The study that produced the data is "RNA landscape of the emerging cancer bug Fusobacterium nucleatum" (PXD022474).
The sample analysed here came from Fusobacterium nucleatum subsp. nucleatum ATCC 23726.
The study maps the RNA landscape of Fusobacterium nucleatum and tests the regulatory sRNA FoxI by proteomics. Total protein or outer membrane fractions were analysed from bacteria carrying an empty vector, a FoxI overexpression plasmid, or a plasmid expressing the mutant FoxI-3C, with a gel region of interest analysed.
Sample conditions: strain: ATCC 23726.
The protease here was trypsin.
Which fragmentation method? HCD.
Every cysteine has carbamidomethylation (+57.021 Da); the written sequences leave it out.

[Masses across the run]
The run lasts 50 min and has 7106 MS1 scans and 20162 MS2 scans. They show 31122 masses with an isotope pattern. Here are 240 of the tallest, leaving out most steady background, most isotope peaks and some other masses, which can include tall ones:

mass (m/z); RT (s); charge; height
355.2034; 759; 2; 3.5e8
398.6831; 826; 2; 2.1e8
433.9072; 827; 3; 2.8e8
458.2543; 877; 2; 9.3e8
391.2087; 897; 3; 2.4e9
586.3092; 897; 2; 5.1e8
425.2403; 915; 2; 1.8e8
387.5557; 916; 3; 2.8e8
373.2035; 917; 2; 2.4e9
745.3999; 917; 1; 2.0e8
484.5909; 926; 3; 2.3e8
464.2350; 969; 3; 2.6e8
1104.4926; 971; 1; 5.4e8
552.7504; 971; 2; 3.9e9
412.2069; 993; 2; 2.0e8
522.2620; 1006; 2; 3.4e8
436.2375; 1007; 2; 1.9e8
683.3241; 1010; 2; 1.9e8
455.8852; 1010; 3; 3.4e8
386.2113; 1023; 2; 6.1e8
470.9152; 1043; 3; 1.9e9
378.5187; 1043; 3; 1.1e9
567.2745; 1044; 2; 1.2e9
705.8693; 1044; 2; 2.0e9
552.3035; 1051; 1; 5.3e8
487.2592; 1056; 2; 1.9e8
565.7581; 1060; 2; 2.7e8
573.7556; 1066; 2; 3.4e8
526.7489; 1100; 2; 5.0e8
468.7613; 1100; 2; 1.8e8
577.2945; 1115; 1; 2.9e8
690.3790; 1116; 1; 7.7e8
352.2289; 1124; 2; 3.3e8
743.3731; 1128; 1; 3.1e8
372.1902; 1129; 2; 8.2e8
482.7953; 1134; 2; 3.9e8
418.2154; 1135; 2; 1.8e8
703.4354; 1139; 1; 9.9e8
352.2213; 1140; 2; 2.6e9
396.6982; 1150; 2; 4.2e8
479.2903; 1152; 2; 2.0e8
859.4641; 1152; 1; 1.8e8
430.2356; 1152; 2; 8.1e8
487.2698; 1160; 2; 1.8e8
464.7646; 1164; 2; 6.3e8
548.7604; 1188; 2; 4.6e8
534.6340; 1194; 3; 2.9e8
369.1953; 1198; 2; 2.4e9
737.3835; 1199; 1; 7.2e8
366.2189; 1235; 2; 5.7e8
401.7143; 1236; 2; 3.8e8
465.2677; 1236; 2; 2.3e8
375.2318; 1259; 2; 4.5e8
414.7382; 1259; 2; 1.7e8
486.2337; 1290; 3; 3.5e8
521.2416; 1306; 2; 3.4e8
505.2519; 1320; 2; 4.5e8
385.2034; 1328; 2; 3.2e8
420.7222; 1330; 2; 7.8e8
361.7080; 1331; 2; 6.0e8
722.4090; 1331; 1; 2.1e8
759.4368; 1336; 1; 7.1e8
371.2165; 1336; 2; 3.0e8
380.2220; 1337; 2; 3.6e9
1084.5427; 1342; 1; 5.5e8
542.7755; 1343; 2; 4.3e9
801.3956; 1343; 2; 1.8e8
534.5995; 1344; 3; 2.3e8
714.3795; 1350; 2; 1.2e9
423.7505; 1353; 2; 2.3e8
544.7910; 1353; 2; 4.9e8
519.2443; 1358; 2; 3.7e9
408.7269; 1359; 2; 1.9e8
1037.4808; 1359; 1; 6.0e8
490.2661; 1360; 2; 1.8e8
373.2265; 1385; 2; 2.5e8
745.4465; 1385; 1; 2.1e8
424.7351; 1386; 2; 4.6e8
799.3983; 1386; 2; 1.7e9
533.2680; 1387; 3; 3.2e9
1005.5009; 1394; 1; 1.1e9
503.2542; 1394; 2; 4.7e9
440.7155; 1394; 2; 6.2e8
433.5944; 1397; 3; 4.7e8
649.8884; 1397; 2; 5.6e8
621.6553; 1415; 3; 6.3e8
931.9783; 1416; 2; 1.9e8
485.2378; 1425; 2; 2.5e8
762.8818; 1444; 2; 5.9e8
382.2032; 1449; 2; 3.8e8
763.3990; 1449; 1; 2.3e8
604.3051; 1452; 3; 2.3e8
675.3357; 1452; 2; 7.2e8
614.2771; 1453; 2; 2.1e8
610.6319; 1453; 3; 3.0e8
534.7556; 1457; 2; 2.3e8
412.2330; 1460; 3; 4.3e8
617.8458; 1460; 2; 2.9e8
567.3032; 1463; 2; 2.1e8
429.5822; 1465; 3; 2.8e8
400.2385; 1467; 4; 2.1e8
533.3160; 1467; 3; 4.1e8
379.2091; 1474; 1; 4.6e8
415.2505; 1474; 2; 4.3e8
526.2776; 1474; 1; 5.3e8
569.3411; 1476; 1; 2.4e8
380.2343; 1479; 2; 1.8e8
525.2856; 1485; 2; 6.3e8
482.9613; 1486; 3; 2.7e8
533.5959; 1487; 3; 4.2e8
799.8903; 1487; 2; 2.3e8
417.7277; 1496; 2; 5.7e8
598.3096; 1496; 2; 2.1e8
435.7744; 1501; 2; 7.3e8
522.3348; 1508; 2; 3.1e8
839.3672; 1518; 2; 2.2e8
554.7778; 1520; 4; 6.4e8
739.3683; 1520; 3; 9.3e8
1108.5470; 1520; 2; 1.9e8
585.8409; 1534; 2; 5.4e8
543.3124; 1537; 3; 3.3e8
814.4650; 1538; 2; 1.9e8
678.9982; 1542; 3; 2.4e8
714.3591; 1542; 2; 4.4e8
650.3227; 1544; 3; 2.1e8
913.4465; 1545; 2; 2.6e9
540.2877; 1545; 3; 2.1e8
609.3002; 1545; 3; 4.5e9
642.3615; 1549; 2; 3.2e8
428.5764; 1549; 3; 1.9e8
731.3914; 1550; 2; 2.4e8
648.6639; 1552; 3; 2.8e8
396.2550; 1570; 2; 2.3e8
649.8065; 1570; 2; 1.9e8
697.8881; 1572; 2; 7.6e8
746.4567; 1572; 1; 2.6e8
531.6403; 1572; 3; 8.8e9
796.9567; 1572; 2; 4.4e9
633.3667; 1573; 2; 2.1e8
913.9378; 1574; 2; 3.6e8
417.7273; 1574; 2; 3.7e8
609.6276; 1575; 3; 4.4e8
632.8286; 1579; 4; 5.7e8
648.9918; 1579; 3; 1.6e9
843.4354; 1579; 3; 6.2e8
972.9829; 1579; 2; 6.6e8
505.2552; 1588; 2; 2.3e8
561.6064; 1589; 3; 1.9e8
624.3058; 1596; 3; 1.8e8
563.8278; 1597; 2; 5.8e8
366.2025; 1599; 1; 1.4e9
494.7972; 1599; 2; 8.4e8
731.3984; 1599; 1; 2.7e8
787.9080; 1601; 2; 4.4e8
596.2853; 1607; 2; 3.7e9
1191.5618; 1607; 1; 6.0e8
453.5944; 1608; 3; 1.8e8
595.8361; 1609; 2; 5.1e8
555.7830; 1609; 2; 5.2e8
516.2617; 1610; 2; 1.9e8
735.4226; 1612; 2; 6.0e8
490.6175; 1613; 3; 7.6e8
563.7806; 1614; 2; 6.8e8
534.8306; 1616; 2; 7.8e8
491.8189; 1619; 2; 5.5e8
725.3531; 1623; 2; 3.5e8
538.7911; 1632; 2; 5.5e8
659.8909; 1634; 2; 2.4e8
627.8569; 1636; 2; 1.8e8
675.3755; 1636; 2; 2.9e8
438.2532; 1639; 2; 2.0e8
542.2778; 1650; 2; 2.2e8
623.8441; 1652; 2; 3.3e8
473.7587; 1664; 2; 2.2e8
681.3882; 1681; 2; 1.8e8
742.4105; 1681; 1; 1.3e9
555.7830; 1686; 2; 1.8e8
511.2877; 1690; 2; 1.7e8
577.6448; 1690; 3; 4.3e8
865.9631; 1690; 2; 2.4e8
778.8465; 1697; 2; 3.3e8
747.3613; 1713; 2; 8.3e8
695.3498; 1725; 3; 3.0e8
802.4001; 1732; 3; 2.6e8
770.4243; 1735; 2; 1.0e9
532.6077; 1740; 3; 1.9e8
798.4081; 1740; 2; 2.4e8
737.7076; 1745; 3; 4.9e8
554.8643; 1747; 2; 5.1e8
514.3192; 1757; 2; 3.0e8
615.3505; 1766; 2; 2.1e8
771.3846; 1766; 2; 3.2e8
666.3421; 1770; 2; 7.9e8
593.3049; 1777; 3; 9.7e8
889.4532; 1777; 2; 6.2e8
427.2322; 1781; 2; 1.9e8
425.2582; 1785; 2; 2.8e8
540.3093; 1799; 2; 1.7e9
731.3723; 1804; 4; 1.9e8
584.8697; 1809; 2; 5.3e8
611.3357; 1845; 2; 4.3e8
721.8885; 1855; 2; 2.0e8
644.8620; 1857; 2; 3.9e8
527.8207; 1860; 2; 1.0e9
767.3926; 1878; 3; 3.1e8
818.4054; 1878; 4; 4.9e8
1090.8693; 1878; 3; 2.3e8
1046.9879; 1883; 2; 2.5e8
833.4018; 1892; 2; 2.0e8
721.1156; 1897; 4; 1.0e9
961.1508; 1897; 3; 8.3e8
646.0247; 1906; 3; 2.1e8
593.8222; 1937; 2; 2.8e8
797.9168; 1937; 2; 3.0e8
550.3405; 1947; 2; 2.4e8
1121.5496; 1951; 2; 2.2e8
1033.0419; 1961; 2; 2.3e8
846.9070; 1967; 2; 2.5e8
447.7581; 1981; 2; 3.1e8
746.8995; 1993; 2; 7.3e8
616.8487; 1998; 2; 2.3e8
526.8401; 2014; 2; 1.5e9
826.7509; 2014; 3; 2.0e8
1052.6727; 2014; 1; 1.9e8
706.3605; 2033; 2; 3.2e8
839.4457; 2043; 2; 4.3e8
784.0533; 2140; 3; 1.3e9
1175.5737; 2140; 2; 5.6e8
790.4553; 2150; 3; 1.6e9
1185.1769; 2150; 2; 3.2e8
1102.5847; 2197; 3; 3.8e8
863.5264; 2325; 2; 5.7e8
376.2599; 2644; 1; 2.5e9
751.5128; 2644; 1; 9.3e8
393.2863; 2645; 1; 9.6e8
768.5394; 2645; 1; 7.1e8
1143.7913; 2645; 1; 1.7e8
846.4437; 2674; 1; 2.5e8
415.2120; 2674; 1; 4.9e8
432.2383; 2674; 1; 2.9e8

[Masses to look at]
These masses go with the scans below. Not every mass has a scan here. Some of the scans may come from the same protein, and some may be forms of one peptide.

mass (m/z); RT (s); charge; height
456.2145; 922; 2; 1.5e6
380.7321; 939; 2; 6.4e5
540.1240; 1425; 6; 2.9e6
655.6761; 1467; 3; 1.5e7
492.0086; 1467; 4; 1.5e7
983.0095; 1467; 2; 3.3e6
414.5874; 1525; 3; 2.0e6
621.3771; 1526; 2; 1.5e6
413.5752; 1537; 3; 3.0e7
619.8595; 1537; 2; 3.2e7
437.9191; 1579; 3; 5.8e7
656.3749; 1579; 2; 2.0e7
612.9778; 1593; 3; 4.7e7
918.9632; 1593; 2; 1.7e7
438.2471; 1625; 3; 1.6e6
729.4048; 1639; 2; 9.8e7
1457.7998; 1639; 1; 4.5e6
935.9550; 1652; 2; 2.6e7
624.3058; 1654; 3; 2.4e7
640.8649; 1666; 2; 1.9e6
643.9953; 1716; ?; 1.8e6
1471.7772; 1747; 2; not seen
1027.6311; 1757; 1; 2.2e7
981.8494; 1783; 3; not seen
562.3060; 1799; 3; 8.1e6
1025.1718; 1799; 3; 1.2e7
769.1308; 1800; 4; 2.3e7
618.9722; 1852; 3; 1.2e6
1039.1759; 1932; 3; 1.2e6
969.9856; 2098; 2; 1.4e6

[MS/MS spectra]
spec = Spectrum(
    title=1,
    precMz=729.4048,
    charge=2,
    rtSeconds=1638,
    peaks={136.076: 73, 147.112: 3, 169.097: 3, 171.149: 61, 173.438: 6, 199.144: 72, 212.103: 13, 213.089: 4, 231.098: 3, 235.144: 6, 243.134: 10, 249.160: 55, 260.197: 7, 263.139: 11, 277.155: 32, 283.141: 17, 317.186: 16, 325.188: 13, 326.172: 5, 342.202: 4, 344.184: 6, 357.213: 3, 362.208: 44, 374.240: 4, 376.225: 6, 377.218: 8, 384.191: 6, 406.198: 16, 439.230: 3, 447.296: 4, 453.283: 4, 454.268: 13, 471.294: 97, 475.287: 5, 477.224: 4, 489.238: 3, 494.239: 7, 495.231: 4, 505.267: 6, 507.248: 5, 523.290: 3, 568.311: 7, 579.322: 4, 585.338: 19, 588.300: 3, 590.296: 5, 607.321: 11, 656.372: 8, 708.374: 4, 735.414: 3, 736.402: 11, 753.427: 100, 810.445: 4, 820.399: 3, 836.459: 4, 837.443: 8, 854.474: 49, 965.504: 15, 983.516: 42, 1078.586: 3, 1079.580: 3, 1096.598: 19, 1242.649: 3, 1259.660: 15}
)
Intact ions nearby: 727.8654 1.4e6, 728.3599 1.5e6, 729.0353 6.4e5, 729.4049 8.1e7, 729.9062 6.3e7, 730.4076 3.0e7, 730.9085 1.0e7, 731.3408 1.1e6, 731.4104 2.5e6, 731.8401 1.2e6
First choice: VVYLETPANPNLK
Estimated probability: 99%
Peak annotations:
  136.076 imm(Y)
  147.112 y1
  169.097 internal PA
  171.149 a2
  199.144 b2
  212.103 internal NP
  213.089 internal ET-18
  231.098 internal ET
  235.144 internal VY-28
  243.134 internal LE
  249.160 internal YL-28
  260.197 y2
  263.139 internal VY
  277.155 internal YL
  283.141 internal PAN
  325.188 internal PNL
  326.172 internal LET-18
  344.184 internal LET
  357.213 y3-17
  362.208 b3
  374.240 y3
  376.225 internal VYL
  377.218 y7(2+)
  384.191 internal TPAN
  406.198 internal YLE
  439.230 internal NPNL
  447.296 a4
  453.283 y4-18
  454.268 y4-17
  471.294 y4
  475.287 b4
  494.239 internal PANPN
  505.267 internal VYLE
  507.248 internal YLET
  568.311 y5-17
  585.338 y5
  607.321 internal PANPNL
  656.372 y6
  736.402 y7-17
  753.427 y7
  836.459 y8-18
  837.443 y8-17
  854.474 y8
  965.504 y9-18
  983.516 y9
  1078.586 y10-18
  1079.580 y10-17
  1096.598 y10
  1242.649 y11-17
  1259.660 y11

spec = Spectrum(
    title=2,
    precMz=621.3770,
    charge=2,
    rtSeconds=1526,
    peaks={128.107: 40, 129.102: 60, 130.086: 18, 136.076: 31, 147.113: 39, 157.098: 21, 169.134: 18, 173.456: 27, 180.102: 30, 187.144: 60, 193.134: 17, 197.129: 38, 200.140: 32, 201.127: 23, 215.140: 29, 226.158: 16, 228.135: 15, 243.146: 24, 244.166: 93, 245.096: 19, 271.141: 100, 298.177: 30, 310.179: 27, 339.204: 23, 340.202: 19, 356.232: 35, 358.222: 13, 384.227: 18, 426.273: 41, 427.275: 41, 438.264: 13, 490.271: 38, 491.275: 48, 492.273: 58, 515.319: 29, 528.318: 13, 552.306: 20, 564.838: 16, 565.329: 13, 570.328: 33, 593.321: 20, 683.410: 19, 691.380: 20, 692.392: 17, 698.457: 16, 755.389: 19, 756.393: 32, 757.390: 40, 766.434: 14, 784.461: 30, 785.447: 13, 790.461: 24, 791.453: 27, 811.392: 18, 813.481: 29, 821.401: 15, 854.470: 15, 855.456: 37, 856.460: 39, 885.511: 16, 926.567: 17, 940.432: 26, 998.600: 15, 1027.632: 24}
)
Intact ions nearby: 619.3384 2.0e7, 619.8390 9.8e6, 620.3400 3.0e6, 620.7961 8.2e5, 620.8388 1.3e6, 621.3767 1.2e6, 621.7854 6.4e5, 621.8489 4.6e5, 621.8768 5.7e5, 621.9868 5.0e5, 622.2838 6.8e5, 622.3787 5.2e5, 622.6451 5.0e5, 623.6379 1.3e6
First choice: ITTLDLNKVPK
Estimated probability: 99%
Peak annotations:
  129.102 y1-18
  130.086 y1-17
  147.113 y1
  187.144 a2
  197.129 b2-18
  215.140 b2
  226.158 y2-18
  244.166 y2
  298.177 b3-18
  356.232 internal LNK
  564.838 y10(2+)
  698.457 y6
  813.481 y7
  926.567 y8
  998.600 b9
  1027.632 y9

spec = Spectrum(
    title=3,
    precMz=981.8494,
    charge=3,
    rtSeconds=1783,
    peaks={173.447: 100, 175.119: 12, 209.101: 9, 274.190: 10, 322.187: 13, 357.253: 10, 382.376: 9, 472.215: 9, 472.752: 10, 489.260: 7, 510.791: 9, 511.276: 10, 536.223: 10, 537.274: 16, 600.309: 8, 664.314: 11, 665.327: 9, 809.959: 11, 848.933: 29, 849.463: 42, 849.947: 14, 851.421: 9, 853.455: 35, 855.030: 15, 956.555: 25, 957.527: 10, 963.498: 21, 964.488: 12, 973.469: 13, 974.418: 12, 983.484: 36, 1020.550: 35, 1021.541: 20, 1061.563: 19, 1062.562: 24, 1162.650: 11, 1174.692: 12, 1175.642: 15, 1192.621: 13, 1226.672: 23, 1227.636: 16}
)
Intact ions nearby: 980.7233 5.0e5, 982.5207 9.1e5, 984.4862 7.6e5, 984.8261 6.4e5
First choice: IAHTNPN(+0.98)TLVIVDNTFATPYM(+15.99)QKPLK
Estimated probability: 40%
Competing matches: LAHTNPN(+0.98)TLVIVDNTFATPYM(+15.99)QKPLK, 40%
The sequence fits with Ile and with Leu.
Peak annotations (best match):
  322.187 b3
  357.253 y3
  537.274 b5
  956.555 y8-64
  963.498 b9
  1020.550 y8
  1062.562 b10
  1175.642 b11
  1192.621 y10

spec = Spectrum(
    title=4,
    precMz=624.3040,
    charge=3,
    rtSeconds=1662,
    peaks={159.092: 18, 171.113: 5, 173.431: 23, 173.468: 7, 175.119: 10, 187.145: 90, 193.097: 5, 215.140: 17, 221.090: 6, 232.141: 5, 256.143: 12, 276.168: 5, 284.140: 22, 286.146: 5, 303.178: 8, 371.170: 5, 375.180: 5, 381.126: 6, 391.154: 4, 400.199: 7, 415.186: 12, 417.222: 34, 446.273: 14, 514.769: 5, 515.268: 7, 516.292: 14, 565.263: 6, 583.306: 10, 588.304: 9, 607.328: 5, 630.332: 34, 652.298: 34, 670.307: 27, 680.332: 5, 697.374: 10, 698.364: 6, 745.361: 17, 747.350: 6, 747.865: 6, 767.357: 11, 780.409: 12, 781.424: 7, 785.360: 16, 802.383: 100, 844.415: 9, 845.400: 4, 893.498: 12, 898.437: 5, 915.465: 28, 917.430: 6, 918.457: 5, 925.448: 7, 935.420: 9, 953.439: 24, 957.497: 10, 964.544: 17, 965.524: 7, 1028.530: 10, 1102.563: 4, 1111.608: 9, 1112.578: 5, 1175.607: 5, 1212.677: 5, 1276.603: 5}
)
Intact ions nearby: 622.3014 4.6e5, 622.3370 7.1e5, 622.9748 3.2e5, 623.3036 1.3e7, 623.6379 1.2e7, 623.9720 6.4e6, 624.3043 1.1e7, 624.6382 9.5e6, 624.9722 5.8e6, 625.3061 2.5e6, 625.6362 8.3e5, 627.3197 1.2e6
First choice: TLYGCTFALM(+15.99)NHGLTR
Estimated probability: 99%
Peak annotations:
  175.119 y1
  187.145 a2
  215.140 b2
  276.168 y2
  381.126 internal YGC
  446.273 y4
  514.769 y9(2+)
  515.268 y9(2+)+i
  588.304 y10(2+)
  697.374 y6
  747.350 y13(2+)
  780.409 y7-64
  844.415 y7
  893.498 y8-64
  957.497 y8
  1028.530 y9
  1111.608 y10-64
  1175.607 y10

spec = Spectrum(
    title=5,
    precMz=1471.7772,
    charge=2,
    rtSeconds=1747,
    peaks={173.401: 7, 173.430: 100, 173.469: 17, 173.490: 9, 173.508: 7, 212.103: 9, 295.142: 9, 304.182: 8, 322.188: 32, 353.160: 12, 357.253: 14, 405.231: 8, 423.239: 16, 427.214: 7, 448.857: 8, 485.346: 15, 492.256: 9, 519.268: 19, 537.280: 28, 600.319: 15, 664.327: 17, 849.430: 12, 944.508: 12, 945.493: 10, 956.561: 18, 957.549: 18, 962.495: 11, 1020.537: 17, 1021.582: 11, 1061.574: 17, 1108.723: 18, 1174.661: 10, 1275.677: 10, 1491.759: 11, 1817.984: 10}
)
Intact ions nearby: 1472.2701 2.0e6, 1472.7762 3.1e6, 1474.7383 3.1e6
First choice: IAHTNPNTLVIVDNTFATPYM(+15.99)QKPLK
Estimated probability: 45%
Competing matches: LAHTNPNTLVIVDNTFATPYM(+15.99)QKPLK, 45%
The sequence fits with Ile and with Leu.
Peak annotations (best match):
  212.103 internal NP
  304.182 b3-18
  322.188 b3
  353.160 internal HTN
  357.253 y3
  405.231 b4-18
  423.239 b4
  485.346 y4
  519.268 b5-18
  537.280 b5
  849.430 b8
  944.508 b9-18
  945.493 b9-17
  956.561 y8-64
  962.495 b9
  1020.537 y8
  1061.574 b10
  1174.661 b11
  1817.984 y16-64

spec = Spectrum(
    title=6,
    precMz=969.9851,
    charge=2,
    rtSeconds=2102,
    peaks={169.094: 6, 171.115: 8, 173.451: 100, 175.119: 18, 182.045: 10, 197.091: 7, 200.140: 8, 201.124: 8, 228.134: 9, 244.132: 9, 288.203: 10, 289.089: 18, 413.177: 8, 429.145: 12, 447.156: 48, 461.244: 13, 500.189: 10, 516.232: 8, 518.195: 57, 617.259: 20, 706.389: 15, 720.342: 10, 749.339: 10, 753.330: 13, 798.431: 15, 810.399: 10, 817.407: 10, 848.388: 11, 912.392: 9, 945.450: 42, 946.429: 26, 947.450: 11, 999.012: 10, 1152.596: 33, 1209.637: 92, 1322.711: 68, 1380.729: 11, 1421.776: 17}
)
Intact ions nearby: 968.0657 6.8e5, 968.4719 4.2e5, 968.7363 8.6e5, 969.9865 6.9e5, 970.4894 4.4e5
First choice: (+42.01)-DMTGAVLGPQEAYYIIR
Estimated probability: 80%
Peak annotations:
  175.119 y1
  228.134 internal GAV
  288.203 y2
  289.089 b2
  429.145 b4-18
  447.156 b4
  500.189 b5-18
  518.195 b5
  617.259 b6
  1152.596 y9
  1209.637 y10
  1322.711 y11
  1421.776 y12

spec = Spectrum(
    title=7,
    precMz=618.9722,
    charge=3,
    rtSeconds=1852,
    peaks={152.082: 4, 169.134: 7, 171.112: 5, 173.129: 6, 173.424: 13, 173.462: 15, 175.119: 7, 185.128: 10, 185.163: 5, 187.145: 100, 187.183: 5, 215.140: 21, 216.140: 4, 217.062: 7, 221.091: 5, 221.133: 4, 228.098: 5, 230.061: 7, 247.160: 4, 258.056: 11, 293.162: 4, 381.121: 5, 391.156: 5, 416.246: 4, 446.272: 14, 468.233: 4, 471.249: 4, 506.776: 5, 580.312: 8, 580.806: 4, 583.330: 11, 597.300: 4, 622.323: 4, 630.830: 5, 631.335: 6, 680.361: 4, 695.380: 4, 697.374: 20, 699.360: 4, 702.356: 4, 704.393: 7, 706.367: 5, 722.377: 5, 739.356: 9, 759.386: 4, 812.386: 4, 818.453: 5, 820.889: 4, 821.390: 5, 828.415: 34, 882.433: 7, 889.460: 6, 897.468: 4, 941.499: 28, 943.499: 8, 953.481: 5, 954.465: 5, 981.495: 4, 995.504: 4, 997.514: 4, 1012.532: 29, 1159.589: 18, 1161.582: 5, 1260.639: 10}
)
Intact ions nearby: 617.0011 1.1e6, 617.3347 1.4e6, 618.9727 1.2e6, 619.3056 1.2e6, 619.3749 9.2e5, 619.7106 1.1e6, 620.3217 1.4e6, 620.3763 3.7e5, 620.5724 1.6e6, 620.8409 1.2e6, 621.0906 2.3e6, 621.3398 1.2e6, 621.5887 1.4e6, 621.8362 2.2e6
Compared with scan 4, the neutral mass is about 16.00 Da lighter. The peaks in common include that scan's b2, y1, y4 and y6. Moved by the same mass, divided by the ion's charge: that scan's y7 to 828.415, y8 to 941.499, y9 to 1012.532, y9(2+) to 506.776, y10(2+) to 580.312.
First choice: TLYGCTFALMNHGLTR
Estimated probability: 99%
Peak annotations:
  171.112 internal GL
  175.119 y1
  185.128 internal AL
  187.145 a2
  215.140 b2
  221.091 internal YG
  381.121 internal YGC
  446.272 y4
  471.249 y8(2+)
  506.776 y9(2+)
  580.312 y10(2+)
  583.330 y5
  622.323 y11-17(2+)
  630.830 y11(2+)
  631.335 y11(2+)+i
  697.374 y6
  739.356 y13(2+)
  820.889 y14(2+)
  821.390 y14(2+)+i
  828.415 y7
  941.499 y8
  995.504 y9-17
  1012.532 y9
  1260.639 y11

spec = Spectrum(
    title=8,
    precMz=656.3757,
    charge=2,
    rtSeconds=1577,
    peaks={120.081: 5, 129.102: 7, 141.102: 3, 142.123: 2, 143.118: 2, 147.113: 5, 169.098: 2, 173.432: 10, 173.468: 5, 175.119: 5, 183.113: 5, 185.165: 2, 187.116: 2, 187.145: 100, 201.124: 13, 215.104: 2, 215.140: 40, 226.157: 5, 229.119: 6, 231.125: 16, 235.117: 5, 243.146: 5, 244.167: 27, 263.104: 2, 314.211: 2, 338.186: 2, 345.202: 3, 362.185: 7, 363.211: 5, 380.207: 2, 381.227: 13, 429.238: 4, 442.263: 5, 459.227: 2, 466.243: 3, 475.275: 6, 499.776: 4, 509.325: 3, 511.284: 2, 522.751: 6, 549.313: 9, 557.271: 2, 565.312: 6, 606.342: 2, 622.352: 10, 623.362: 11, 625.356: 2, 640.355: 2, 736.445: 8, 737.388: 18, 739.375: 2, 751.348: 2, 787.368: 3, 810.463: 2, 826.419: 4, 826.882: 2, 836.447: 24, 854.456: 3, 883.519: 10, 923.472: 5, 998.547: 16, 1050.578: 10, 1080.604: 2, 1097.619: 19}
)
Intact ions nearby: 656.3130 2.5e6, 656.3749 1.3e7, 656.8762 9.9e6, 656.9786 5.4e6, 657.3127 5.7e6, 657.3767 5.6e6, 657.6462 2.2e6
First choice: TIVDFLNKHPK
Estimated probability: 99%
Peak annotations:
  120.081 imm(F)
  129.102 y1-18
  147.113 y1
  187.145 a2
  215.104 internal VD
  215.140 b2
  226.157 y2-18
  243.146 internal NK
  244.167 y2
  263.104 internal DF
  314.211 b3
  380.207 internal NKH
  381.227 y3
  429.238 b4
  442.263 y7(2+)
  499.776 y8(2+)
  509.325 y4
  549.313 y9(2+)
  606.342 y5-17
  623.362 y5
  736.445 y6
  883.519 y7
  998.547 y8
  1050.578 b9-18
  1080.604 y9-17
  1097.619 y9

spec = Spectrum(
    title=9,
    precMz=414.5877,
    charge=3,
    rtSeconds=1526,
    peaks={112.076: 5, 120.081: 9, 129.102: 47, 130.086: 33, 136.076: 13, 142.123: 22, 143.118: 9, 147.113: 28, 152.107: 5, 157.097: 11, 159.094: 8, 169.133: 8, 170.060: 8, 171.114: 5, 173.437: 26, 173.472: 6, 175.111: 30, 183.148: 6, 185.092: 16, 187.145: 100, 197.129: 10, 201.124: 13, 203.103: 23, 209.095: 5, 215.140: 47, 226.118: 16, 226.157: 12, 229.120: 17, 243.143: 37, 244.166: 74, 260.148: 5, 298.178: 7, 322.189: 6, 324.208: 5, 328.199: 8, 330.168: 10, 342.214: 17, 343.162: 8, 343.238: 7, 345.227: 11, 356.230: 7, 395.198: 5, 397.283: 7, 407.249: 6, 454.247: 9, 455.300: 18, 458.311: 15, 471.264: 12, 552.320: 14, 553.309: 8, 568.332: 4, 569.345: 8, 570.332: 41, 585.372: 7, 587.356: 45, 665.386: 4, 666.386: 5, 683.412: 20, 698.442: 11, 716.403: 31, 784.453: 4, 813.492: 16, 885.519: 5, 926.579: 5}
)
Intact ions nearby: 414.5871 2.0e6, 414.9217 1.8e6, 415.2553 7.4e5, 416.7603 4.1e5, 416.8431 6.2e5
Same neutral mass as scan 2, in a different charge state and at about the same time. Recurring here: that scan's b2, y1, y2, y7 and y8.
First choice: ITTLDLNKVPK
Estimated probability: 99%
Peak annotations:
  129.102 y1-18
  130.086 y1-17
  147.113 y1
  187.145 a2
  197.129 b2-18
  215.140 b2
  226.157 y2-18
  244.166 y2
  298.178 b3-18
  330.168 internal TLD
  342.214 internal NKV
  343.162 internal DLN
  343.238 y3
  356.230 internal LNK
  407.249 y7(2+)
  455.300 internal LNKV
  585.372 y5
  813.492 y7
  926.579 y8

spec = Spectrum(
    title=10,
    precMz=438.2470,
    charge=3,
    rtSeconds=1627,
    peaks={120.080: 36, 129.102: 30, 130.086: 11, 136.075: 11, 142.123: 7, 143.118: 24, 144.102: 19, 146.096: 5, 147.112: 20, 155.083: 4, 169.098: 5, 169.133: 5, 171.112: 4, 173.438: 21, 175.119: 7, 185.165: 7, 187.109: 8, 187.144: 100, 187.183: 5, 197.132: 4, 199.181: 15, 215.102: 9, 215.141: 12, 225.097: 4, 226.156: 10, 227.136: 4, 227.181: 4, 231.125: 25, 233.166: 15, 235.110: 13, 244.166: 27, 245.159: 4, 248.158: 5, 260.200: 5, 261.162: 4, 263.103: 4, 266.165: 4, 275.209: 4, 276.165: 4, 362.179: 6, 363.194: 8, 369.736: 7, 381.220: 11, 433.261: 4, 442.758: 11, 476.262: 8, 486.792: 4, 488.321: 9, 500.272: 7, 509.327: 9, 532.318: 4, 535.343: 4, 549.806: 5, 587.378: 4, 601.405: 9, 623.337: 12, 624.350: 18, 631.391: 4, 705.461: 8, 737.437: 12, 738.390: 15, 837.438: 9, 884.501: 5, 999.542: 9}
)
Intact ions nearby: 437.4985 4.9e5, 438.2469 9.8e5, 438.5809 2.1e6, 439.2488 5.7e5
Against scan 8, this peptide measures about 0.98 Da heavier. The peaks in common include that scan's b2, y1, y2, y3 and y4. Shifted by that mass, divided by the ion's charge: that scan's y5 to 624.350, y6 to 737.437, y7 to 884.501, y7(2+) to 442.758, y8 to 999.542.
First choice: TIVDFLN(+0.98)KHPK
Estimated probability: 99%
Peak annotations:
  120.080 imm(F)
  129.102 y1-18
  130.086 y1-17
  147.112 y1
  187.109 internal VD-28
  187.144 a2
  197.132 b2-18
  215.102 internal VD
  215.141 b2
  226.156 y2-18
  227.136 y2-17
  233.166 internal FL-28
  235.110 internal DF-28
  244.166 y2
  261.162 internal FL
  263.103 internal DF
  266.165 internal KH
  381.220 y3
  442.758 y7(2+)
  500.272 y8(2+)
  509.327 y4
  549.806 y9(2+)
  624.350 y5
  737.437 y6
  884.501 y7
  999.542 y8

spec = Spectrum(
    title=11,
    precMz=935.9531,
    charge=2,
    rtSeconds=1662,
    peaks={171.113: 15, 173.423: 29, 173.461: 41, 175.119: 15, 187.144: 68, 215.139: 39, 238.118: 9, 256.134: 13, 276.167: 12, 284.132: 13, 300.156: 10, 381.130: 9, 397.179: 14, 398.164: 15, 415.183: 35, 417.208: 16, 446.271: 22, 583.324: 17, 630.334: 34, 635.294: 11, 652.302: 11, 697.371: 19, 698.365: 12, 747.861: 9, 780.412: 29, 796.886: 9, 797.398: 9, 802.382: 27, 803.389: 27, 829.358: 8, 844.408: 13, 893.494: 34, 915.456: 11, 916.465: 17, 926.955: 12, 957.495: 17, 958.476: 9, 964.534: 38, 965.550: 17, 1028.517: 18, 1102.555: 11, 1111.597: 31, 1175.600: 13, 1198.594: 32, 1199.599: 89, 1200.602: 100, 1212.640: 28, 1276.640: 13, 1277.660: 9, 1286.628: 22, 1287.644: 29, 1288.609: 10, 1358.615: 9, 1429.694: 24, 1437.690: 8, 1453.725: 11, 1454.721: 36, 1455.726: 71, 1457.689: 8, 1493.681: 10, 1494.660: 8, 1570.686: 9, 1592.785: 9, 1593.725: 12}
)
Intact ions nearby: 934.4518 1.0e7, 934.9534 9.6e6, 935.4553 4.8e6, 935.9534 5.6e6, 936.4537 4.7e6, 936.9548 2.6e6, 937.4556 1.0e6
The same neutral mass as scan 4, in a different charge state and at about the same time. The peaks in common include scan 4's y1, y2, y4, y6, y7, y8, y9 and y10.
First choice: TLYGCTFALM(+15.99)NHGLTR
Estimated probability: 99%
Peak annotations:
  175.119 y1
  187.144 a2
  215.139 b2
  276.167 y2
  417.208 b4-18
  446.271 y4
  583.324 y5
  697.371 y6
  780.412 y7-64
  844.408 y7
  893.494 y8-64
  926.955 prec-18(2+)
  957.495 y8
  964.534 y9-64
  1028.517 y9
  1111.597 y10-64
  1175.600 y10
  1212.640 y11-64
  1276.640 y11
  1429.694 y13-64
  1493.681 y13

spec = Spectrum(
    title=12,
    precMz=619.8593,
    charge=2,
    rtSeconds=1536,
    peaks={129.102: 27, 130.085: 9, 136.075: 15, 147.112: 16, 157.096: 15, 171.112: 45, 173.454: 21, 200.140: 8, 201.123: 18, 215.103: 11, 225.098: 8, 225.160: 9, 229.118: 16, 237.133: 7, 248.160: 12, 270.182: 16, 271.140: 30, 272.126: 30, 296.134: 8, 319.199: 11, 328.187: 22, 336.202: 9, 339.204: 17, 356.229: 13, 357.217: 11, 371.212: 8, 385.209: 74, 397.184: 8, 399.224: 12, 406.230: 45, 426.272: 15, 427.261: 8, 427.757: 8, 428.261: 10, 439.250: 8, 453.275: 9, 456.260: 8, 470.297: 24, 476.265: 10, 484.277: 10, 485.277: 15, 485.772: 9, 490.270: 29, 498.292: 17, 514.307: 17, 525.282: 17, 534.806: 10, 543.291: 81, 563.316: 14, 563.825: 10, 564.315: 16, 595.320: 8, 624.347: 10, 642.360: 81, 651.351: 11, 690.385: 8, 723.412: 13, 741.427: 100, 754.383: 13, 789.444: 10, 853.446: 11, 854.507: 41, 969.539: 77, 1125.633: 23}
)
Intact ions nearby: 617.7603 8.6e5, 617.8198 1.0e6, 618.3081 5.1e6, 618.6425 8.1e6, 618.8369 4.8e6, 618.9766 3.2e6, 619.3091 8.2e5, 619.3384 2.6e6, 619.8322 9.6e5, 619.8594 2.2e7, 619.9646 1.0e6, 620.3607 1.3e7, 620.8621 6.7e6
First choice: LGVDIVVHSATK
Estimated probability: 99%
Peak annotations:
  129.102 y1-18
  130.085 y1-17
  147.112 y1
  171.112 b2
  201.123 internal DI-28
  215.103 internal VD
  225.098 internal HS
  229.118 internal DI
  237.133 internal VH
  248.160 y2
  270.182 b3
  272.126 internal GVD
  296.134 internal HSA
  319.199 y3
  328.187 internal VDI
  336.202 internal VVH
  371.212 y7(2+)
  385.209 b4
  397.184 internal HSAT
  406.230 y4
  427.757 y8(2+)
  470.297 a5
  476.265 y9-18(2+)
  485.277 y9(2+)
  498.292 b5
  525.282 y5-18
  534.806 y10(2+)
  543.291 y5
  563.316 y11(2+)
  624.347 y6-18
  642.360 y6
  723.412 y7-18
  741.427 y7
  854.507 y8
  969.539 y9
  1125.633 y11
Likely co-fragmented peptide: VGNIVYTPM(+15.99)VK, charge 2, m/z 618.84; its peaks: b2 157.096, b3 271.140, y4 490.270, y6 754.383, y7 853.446

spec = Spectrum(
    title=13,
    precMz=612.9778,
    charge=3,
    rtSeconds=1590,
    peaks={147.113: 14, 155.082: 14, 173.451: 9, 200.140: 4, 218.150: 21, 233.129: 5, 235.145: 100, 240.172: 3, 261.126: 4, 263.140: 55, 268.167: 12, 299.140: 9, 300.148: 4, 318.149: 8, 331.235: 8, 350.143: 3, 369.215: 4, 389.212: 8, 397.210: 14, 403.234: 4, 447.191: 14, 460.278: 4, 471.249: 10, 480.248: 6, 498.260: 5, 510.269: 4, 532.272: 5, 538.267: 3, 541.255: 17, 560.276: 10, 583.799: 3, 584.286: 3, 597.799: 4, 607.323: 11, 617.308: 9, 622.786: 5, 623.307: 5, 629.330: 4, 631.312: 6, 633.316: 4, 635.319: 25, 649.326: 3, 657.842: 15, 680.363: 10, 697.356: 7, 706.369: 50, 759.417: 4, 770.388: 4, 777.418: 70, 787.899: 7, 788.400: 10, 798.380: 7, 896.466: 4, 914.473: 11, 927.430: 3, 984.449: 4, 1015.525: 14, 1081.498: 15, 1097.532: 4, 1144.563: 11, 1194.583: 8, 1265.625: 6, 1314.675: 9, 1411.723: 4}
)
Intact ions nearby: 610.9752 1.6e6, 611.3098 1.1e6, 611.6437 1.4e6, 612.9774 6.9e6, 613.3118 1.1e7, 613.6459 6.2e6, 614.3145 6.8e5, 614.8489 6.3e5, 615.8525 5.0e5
First choice: VYYPGLETHPGYEIAK
Estimated probability: 99%
Peak annotations:
  147.113 y1
  155.082 internal PG
  200.140 y2-18
  218.150 y2
  233.129 internal YP-28
  235.145 a2
  261.126 internal YP
  263.140 b2
  268.167 internal PGL
  331.235 y3
  389.212 y7(2+)
  397.210 internal PGLE
  447.191 internal PGYE
  460.278 y4
  471.249 y13(3+)
  498.260 internal PGLET
  560.276 internal PGYEI
  629.330 y11(2+)
  631.312 internal PGYEIA
  635.319 internal PGLETH
  649.326 y12-17(2+)
  657.842 y12(2+)
  680.363 y6
  697.356 y13-18(2+)
  706.369 y13(2+)
  777.418 y7
  787.899 y14(2+)
  788.400 y14(2+)+i
  896.466 y8-18
  914.473 y8
  1015.525 y9
  1144.563 y10
  1314.675 y12
  1411.723 y13

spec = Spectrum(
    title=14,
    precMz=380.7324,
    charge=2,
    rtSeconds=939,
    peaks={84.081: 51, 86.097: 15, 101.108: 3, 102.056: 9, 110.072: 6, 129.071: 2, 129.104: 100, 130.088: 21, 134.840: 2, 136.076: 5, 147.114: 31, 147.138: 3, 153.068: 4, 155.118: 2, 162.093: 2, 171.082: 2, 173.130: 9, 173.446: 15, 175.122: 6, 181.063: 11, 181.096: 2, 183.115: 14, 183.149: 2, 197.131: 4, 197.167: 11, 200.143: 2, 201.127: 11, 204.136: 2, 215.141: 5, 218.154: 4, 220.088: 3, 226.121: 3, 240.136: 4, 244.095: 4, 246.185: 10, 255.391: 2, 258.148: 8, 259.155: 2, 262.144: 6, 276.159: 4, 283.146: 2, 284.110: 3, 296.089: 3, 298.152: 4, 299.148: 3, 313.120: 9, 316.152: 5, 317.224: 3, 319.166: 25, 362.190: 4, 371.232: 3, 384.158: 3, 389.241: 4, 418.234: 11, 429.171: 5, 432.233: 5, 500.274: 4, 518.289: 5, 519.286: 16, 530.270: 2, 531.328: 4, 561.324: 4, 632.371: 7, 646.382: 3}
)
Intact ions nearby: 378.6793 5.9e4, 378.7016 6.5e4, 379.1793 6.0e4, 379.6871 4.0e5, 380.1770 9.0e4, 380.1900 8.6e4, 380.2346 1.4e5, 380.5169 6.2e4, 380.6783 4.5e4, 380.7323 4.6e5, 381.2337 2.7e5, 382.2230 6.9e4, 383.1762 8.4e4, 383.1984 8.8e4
First choice: KITVGDK
Estimated probability: 99%
Peak annotations:
  84.081 imm(K-17)
  86.097 imm(L/I)
  101.108 a1
  129.104 y1-18
  130.088 y1-17
  147.114 y1
  240.136 internal TVG-18
  258.148 internal TVG
  262.144 y2
  319.166 y3
  371.232 internal ITVG
  418.234 y4
  519.286 y5
  632.371 y6

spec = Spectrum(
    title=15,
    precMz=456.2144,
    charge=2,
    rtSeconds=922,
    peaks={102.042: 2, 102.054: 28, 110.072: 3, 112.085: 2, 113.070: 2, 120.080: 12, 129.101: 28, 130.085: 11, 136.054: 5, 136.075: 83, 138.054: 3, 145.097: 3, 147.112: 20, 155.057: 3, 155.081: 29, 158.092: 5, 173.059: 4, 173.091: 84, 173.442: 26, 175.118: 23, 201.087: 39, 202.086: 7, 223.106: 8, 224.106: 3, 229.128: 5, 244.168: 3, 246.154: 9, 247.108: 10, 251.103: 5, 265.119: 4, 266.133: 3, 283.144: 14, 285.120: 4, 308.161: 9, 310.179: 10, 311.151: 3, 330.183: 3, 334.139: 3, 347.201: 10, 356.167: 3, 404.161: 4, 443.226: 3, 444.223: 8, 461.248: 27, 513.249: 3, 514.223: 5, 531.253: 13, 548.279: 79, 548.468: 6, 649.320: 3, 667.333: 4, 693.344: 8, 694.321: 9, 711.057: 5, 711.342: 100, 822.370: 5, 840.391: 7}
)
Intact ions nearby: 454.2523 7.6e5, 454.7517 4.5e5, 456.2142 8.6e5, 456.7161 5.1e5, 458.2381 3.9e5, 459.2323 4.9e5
First choice: AEYSNTAR
Estimated probability: 99%
Peak annotations:
  102.054 imm(E)
  112.085 imm(R-17)
  136.075 imm(Y)
  158.092 y1-17
  173.091 a2
  175.118 y1
  201.087 b2
  223.106 internal YS-28
  229.128 y2-17
  246.154 y2
  251.103 internal YS
  266.133 y5-17(2+)
  330.183 y3-17
  347.201 y3
  444.223 y4-17
  461.248 y4
  531.253 y5-17
  548.279 y5
  693.344 y6-18
  694.321 y6-17
  711.342 y6
  822.370 y7-18
  840.391 y7

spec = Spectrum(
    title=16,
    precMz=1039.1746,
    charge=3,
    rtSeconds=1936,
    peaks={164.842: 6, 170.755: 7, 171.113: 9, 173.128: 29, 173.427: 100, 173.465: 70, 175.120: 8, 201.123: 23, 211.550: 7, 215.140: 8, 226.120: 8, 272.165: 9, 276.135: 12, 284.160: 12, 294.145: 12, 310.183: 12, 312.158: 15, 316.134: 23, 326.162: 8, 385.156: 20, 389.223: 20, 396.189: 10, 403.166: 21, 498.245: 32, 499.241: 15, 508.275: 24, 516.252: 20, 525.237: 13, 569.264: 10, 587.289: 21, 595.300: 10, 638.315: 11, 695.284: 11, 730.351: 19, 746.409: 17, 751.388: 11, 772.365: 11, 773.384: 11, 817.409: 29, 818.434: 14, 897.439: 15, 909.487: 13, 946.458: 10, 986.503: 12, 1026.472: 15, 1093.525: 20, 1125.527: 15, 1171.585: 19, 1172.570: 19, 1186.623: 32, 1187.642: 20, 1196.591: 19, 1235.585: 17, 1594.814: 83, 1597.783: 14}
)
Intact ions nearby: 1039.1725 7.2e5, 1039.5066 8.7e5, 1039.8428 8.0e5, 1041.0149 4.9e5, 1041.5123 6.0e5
First choice: (+42.01)-LCSLAVSLGDTETLIQHPASM(+15.99)THSPYTK
Estimated probability: 35%
Peak annotations:
  316.134 b2
  385.156 b3-18
  403.166 b3
  498.245 b4-18
  508.275 y4
  516.252 b4
  525.237 y9-18(2+)
  569.264 b5-18
  587.289 b5
  595.300 y5
  773.384 b7
  1171.585 y11-64
  1235.585 y11
  1597.783 b15-18

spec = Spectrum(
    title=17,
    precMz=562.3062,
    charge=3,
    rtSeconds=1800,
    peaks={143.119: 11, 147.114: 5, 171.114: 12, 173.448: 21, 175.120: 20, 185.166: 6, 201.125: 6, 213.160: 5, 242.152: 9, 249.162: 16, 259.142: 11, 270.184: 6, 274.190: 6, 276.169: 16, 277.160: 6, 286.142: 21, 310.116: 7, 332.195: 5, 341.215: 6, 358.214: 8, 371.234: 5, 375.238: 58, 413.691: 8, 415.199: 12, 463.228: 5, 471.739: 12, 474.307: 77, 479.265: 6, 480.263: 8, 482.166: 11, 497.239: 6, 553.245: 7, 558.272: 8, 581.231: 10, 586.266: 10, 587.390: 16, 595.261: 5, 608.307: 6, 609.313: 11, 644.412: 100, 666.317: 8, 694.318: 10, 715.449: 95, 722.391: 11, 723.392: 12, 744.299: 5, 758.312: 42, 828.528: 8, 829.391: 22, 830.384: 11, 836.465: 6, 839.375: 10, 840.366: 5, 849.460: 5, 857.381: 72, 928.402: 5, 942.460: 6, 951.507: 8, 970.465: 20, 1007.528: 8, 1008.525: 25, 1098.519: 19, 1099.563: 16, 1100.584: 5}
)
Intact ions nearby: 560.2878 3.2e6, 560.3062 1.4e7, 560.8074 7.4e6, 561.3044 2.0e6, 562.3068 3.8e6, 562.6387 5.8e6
First choice: YLN(+0.98)GHGDVIAGLVVTR
Estimated probability: 90%
Peak annotations:
  143.119 internal GL-28
  171.114 internal GL
  175.120 y1
  185.166 internal VI-28
  201.125 internal VT
  213.160 internal VI
  242.152 internal IAG
  249.162 a2
  259.142 b2-18
  270.184 internal GLV
  276.169 y2
  286.142 internal LN(+0.98)G
  310.116 internal N(+0.98)GH
  358.214 y3-17
  375.238 y3
  474.307 y4
  558.272 a5
  586.266 b5
  587.390 y5
  644.412 y6
  715.449 y7
  758.312 b7
  828.528 y8
  829.391 a8
  839.375 b8-18
  840.366 b8-17
  857.381 b8
  970.465 b9
  1098.519 b11

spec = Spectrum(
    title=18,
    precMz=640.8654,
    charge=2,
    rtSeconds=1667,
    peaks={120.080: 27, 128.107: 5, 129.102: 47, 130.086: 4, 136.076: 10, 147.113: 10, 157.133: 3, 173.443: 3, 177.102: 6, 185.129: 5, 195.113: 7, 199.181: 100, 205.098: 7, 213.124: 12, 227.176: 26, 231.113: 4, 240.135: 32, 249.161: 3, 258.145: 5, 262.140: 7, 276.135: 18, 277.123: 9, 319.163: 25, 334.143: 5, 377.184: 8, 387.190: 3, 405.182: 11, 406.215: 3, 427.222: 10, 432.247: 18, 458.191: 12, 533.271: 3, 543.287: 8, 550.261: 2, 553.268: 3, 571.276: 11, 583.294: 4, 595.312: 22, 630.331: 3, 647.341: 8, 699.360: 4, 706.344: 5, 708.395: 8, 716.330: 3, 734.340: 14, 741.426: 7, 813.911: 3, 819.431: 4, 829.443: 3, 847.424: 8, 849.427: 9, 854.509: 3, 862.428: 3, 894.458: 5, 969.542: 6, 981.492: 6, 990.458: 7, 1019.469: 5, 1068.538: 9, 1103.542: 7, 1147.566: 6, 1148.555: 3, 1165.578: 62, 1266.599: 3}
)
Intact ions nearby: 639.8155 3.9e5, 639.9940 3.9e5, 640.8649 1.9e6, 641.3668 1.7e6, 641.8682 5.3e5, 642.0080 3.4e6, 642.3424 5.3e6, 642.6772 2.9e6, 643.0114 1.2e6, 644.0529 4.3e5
First choice: (+42.01)-LGVDIVVHSATK
Estimated probability: 35%
Peak annotations:
  128.107 a1
  129.102 y1-18
  130.086 y1-17
  147.113 y1
  185.129 a2
  195.113 b2-18
  213.124 b2
  427.222 b4
  543.287 y5
  741.426 y7
  854.509 y8
  969.542 y9

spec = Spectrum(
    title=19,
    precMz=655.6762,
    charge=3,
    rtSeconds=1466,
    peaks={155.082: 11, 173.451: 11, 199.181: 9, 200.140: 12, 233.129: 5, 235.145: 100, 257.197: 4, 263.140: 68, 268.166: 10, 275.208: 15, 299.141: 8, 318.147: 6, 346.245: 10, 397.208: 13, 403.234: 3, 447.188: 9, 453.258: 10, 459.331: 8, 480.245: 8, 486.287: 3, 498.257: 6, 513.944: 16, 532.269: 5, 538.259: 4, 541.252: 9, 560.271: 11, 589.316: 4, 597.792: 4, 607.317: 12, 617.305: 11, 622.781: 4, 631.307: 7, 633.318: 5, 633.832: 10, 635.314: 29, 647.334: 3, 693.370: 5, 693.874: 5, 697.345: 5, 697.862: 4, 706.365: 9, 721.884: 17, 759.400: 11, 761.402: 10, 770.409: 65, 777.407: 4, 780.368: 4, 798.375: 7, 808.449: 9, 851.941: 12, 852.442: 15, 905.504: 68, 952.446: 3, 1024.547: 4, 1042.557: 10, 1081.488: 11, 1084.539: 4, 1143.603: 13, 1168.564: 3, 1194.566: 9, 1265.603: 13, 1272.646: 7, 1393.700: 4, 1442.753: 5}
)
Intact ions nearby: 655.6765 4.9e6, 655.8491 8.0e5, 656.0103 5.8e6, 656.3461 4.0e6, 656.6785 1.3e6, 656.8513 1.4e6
Against scan 13, this peptide measures about 128.10 Da heavier. Shared peaks include that scan's b2. Shifted by that mass: that scan's y1 to 275.208 (y2 here), y2 to 346.245 (y3 here), y3 to 459.331 (y4 here), y6 to 808.449 (y7 here), y7 to 905.504 (y8 here).
First choice: VYYPGLETHPGYEIAKK
Estimated probability: 99%
Peak annotations:
  155.082 internal PG
  200.140 internal AK
  235.145 a2
  257.197 y2-18
  263.140 b2
  268.166 internal PGL
  275.208 y2
  318.147 internal YPG
  346.245 y3
  397.208 internal PGLE
  447.188 internal PGYE
  453.258 y8(2+)
  459.331 y4
  498.257 internal PGLET
  513.944 y14(3+)
  560.271 internal PGYEI
  631.307 internal PGYEIA
  635.314 internal PGLETH
  693.370 b6
  721.884 y13(2+)
  761.402 y14-18(2+)
  770.409 y14(2+)
  808.449 y7
  851.941 y15(2+)
  852.442 y15(2+)+i
  905.504 y8
  1024.547 y9-18
  1042.557 y9
  1143.603 y10
  1272.646 y11
  1442.753 y13

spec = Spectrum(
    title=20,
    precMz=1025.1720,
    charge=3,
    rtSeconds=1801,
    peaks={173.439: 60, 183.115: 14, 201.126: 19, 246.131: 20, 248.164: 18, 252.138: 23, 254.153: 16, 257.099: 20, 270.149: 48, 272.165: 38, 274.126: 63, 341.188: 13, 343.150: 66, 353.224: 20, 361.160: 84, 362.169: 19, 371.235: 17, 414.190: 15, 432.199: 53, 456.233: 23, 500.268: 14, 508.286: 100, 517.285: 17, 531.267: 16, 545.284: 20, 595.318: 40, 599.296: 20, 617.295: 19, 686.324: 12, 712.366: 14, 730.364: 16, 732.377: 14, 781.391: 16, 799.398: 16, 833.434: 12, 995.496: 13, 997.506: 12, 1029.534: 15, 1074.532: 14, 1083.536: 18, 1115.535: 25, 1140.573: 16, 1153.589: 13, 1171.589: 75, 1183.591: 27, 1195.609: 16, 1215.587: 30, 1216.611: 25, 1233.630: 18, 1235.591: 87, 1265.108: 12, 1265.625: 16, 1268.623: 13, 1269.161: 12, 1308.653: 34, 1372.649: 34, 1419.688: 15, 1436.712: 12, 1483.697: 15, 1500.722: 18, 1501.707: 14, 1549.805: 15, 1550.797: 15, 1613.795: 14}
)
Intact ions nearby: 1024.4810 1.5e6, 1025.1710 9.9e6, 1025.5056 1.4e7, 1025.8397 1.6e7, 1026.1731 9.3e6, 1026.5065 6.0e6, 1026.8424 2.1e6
First choice: LCSLAVSLGDTETLIQHPASM(+15.99)THSPYTK
Estimated probability: 90%
Peak annotations:
  183.115 internal SL-18
  201.126 internal SL
  246.131 a2
  248.164 y2
  254.153 internal SLA-18
  272.165 internal SLA
  274.126 b2
  343.150 b3-18
  361.160 b3
  371.235 internal SLAV
  432.199 internal CSLA
  456.233 b4-18
  508.286 y4
  517.285 a5
  545.284 b5
  595.318 y5
  732.377 y6
  833.434 y7
  1074.532 y10-64
  1083.536 y20-64(2+)
  1115.535 y20(2+)
  1171.589 b22(2+)
  1235.591 y11
  1308.653 y12-64
  1372.649 y12
  1436.712 y13-64
  1483.697 y13-17
  1500.722 y13
  1549.805 y14-64
  1550.797 y14-64+i
  1613.795 y14

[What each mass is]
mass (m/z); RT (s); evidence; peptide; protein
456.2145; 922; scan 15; AEYSNTAR; asnS
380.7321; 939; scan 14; KITVGDK; rpoB
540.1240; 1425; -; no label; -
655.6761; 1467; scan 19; VYYPGLETHPGYEIAKK; FN1419
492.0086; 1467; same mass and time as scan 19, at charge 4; VYYPGLETHPGYEIAKK; FN1419
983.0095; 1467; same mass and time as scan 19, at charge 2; VYYPGLETHPGYEIAKK; FN1419
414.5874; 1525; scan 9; ITTLDLNKVPK; asnS
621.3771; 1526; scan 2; ITTLDLNKVPK; asnS
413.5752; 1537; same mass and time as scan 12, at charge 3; LGVDIVVHSATK; FN1419
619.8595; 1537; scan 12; LGVDIVVHSATK; FN1419
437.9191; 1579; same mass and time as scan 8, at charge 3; TIVDFLNKHPK; FN1419
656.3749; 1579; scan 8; TIVDFLNKHPK; FN1419
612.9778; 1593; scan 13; VYYPGLETHPGYEIAK; FN1419
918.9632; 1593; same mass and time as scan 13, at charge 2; VYYPGLETHPGYEIAK; FN1419
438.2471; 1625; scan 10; TIVDFLN(+0.98)KHPK; FN1419
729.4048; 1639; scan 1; VVYLETPANPNLK; FN1419
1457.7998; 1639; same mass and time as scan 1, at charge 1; VVYLETPANPNLK; FN1419
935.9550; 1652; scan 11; TLYGCTFALM(+15.99)NHGLTR; FN1419
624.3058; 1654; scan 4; TLYGCTFALM(+15.99)NHGLTR; FN1419
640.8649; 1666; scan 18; (+42.01)-LGVDIVVHSATK (only a guess); FN1419, if the peptide is right
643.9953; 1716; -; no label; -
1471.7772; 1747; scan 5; IAHTNPNTLVIVDNTFATPYM(+15.99)QKPLK (I or L uncertain); FN1419
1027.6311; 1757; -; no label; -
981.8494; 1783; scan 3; IAHTNPN(+0.98)TLVIVDNTFATPYM(+15.99)QKPLK (only a guess); FN1419, if the peptide is right
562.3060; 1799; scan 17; YLN(+0.98)GHGDVIAGLVVTR; FN1419
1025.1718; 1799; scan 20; LCSLAVSLGDTETLIQHPASM(+15.99)THSPYTK; FN1419
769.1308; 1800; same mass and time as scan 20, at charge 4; LCSLAVSLGDTETLIQHPASM(+15.99)THSPYTK; FN1419
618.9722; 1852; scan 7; TLYGCTFALMNHGLTR; FN1419
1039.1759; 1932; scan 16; (+42.01)-LCSLAVSLGDTETLIQHPASM(+15.99)THSPYTK (only a guess); FN1419, if the peptide is right
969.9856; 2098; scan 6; (+42.01)-DMTGAVLGPQEAYYIIR (uncertain); FN1419, if the peptide is right

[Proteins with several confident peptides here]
- Scans 1, 4, 5, 7, 8, 10, 11, 12, 13, 17, 19 and 20: 9 peptides of L-methionine gamma-lyase (FN1419, Q8RDT4). These scans cover residues 109-124, 150-162, 172-225, 273-283, 287-303 and 332-359 of its 395 residues. Scans 3, 6, 16 and 18 may belong here too.
- Scans 2, 9 and 15: 2 peptides of Asparagine--tRNA ligase (asnS, Q8RH70). These scans cover residues 174-184 and 230-237 of its 461 residues.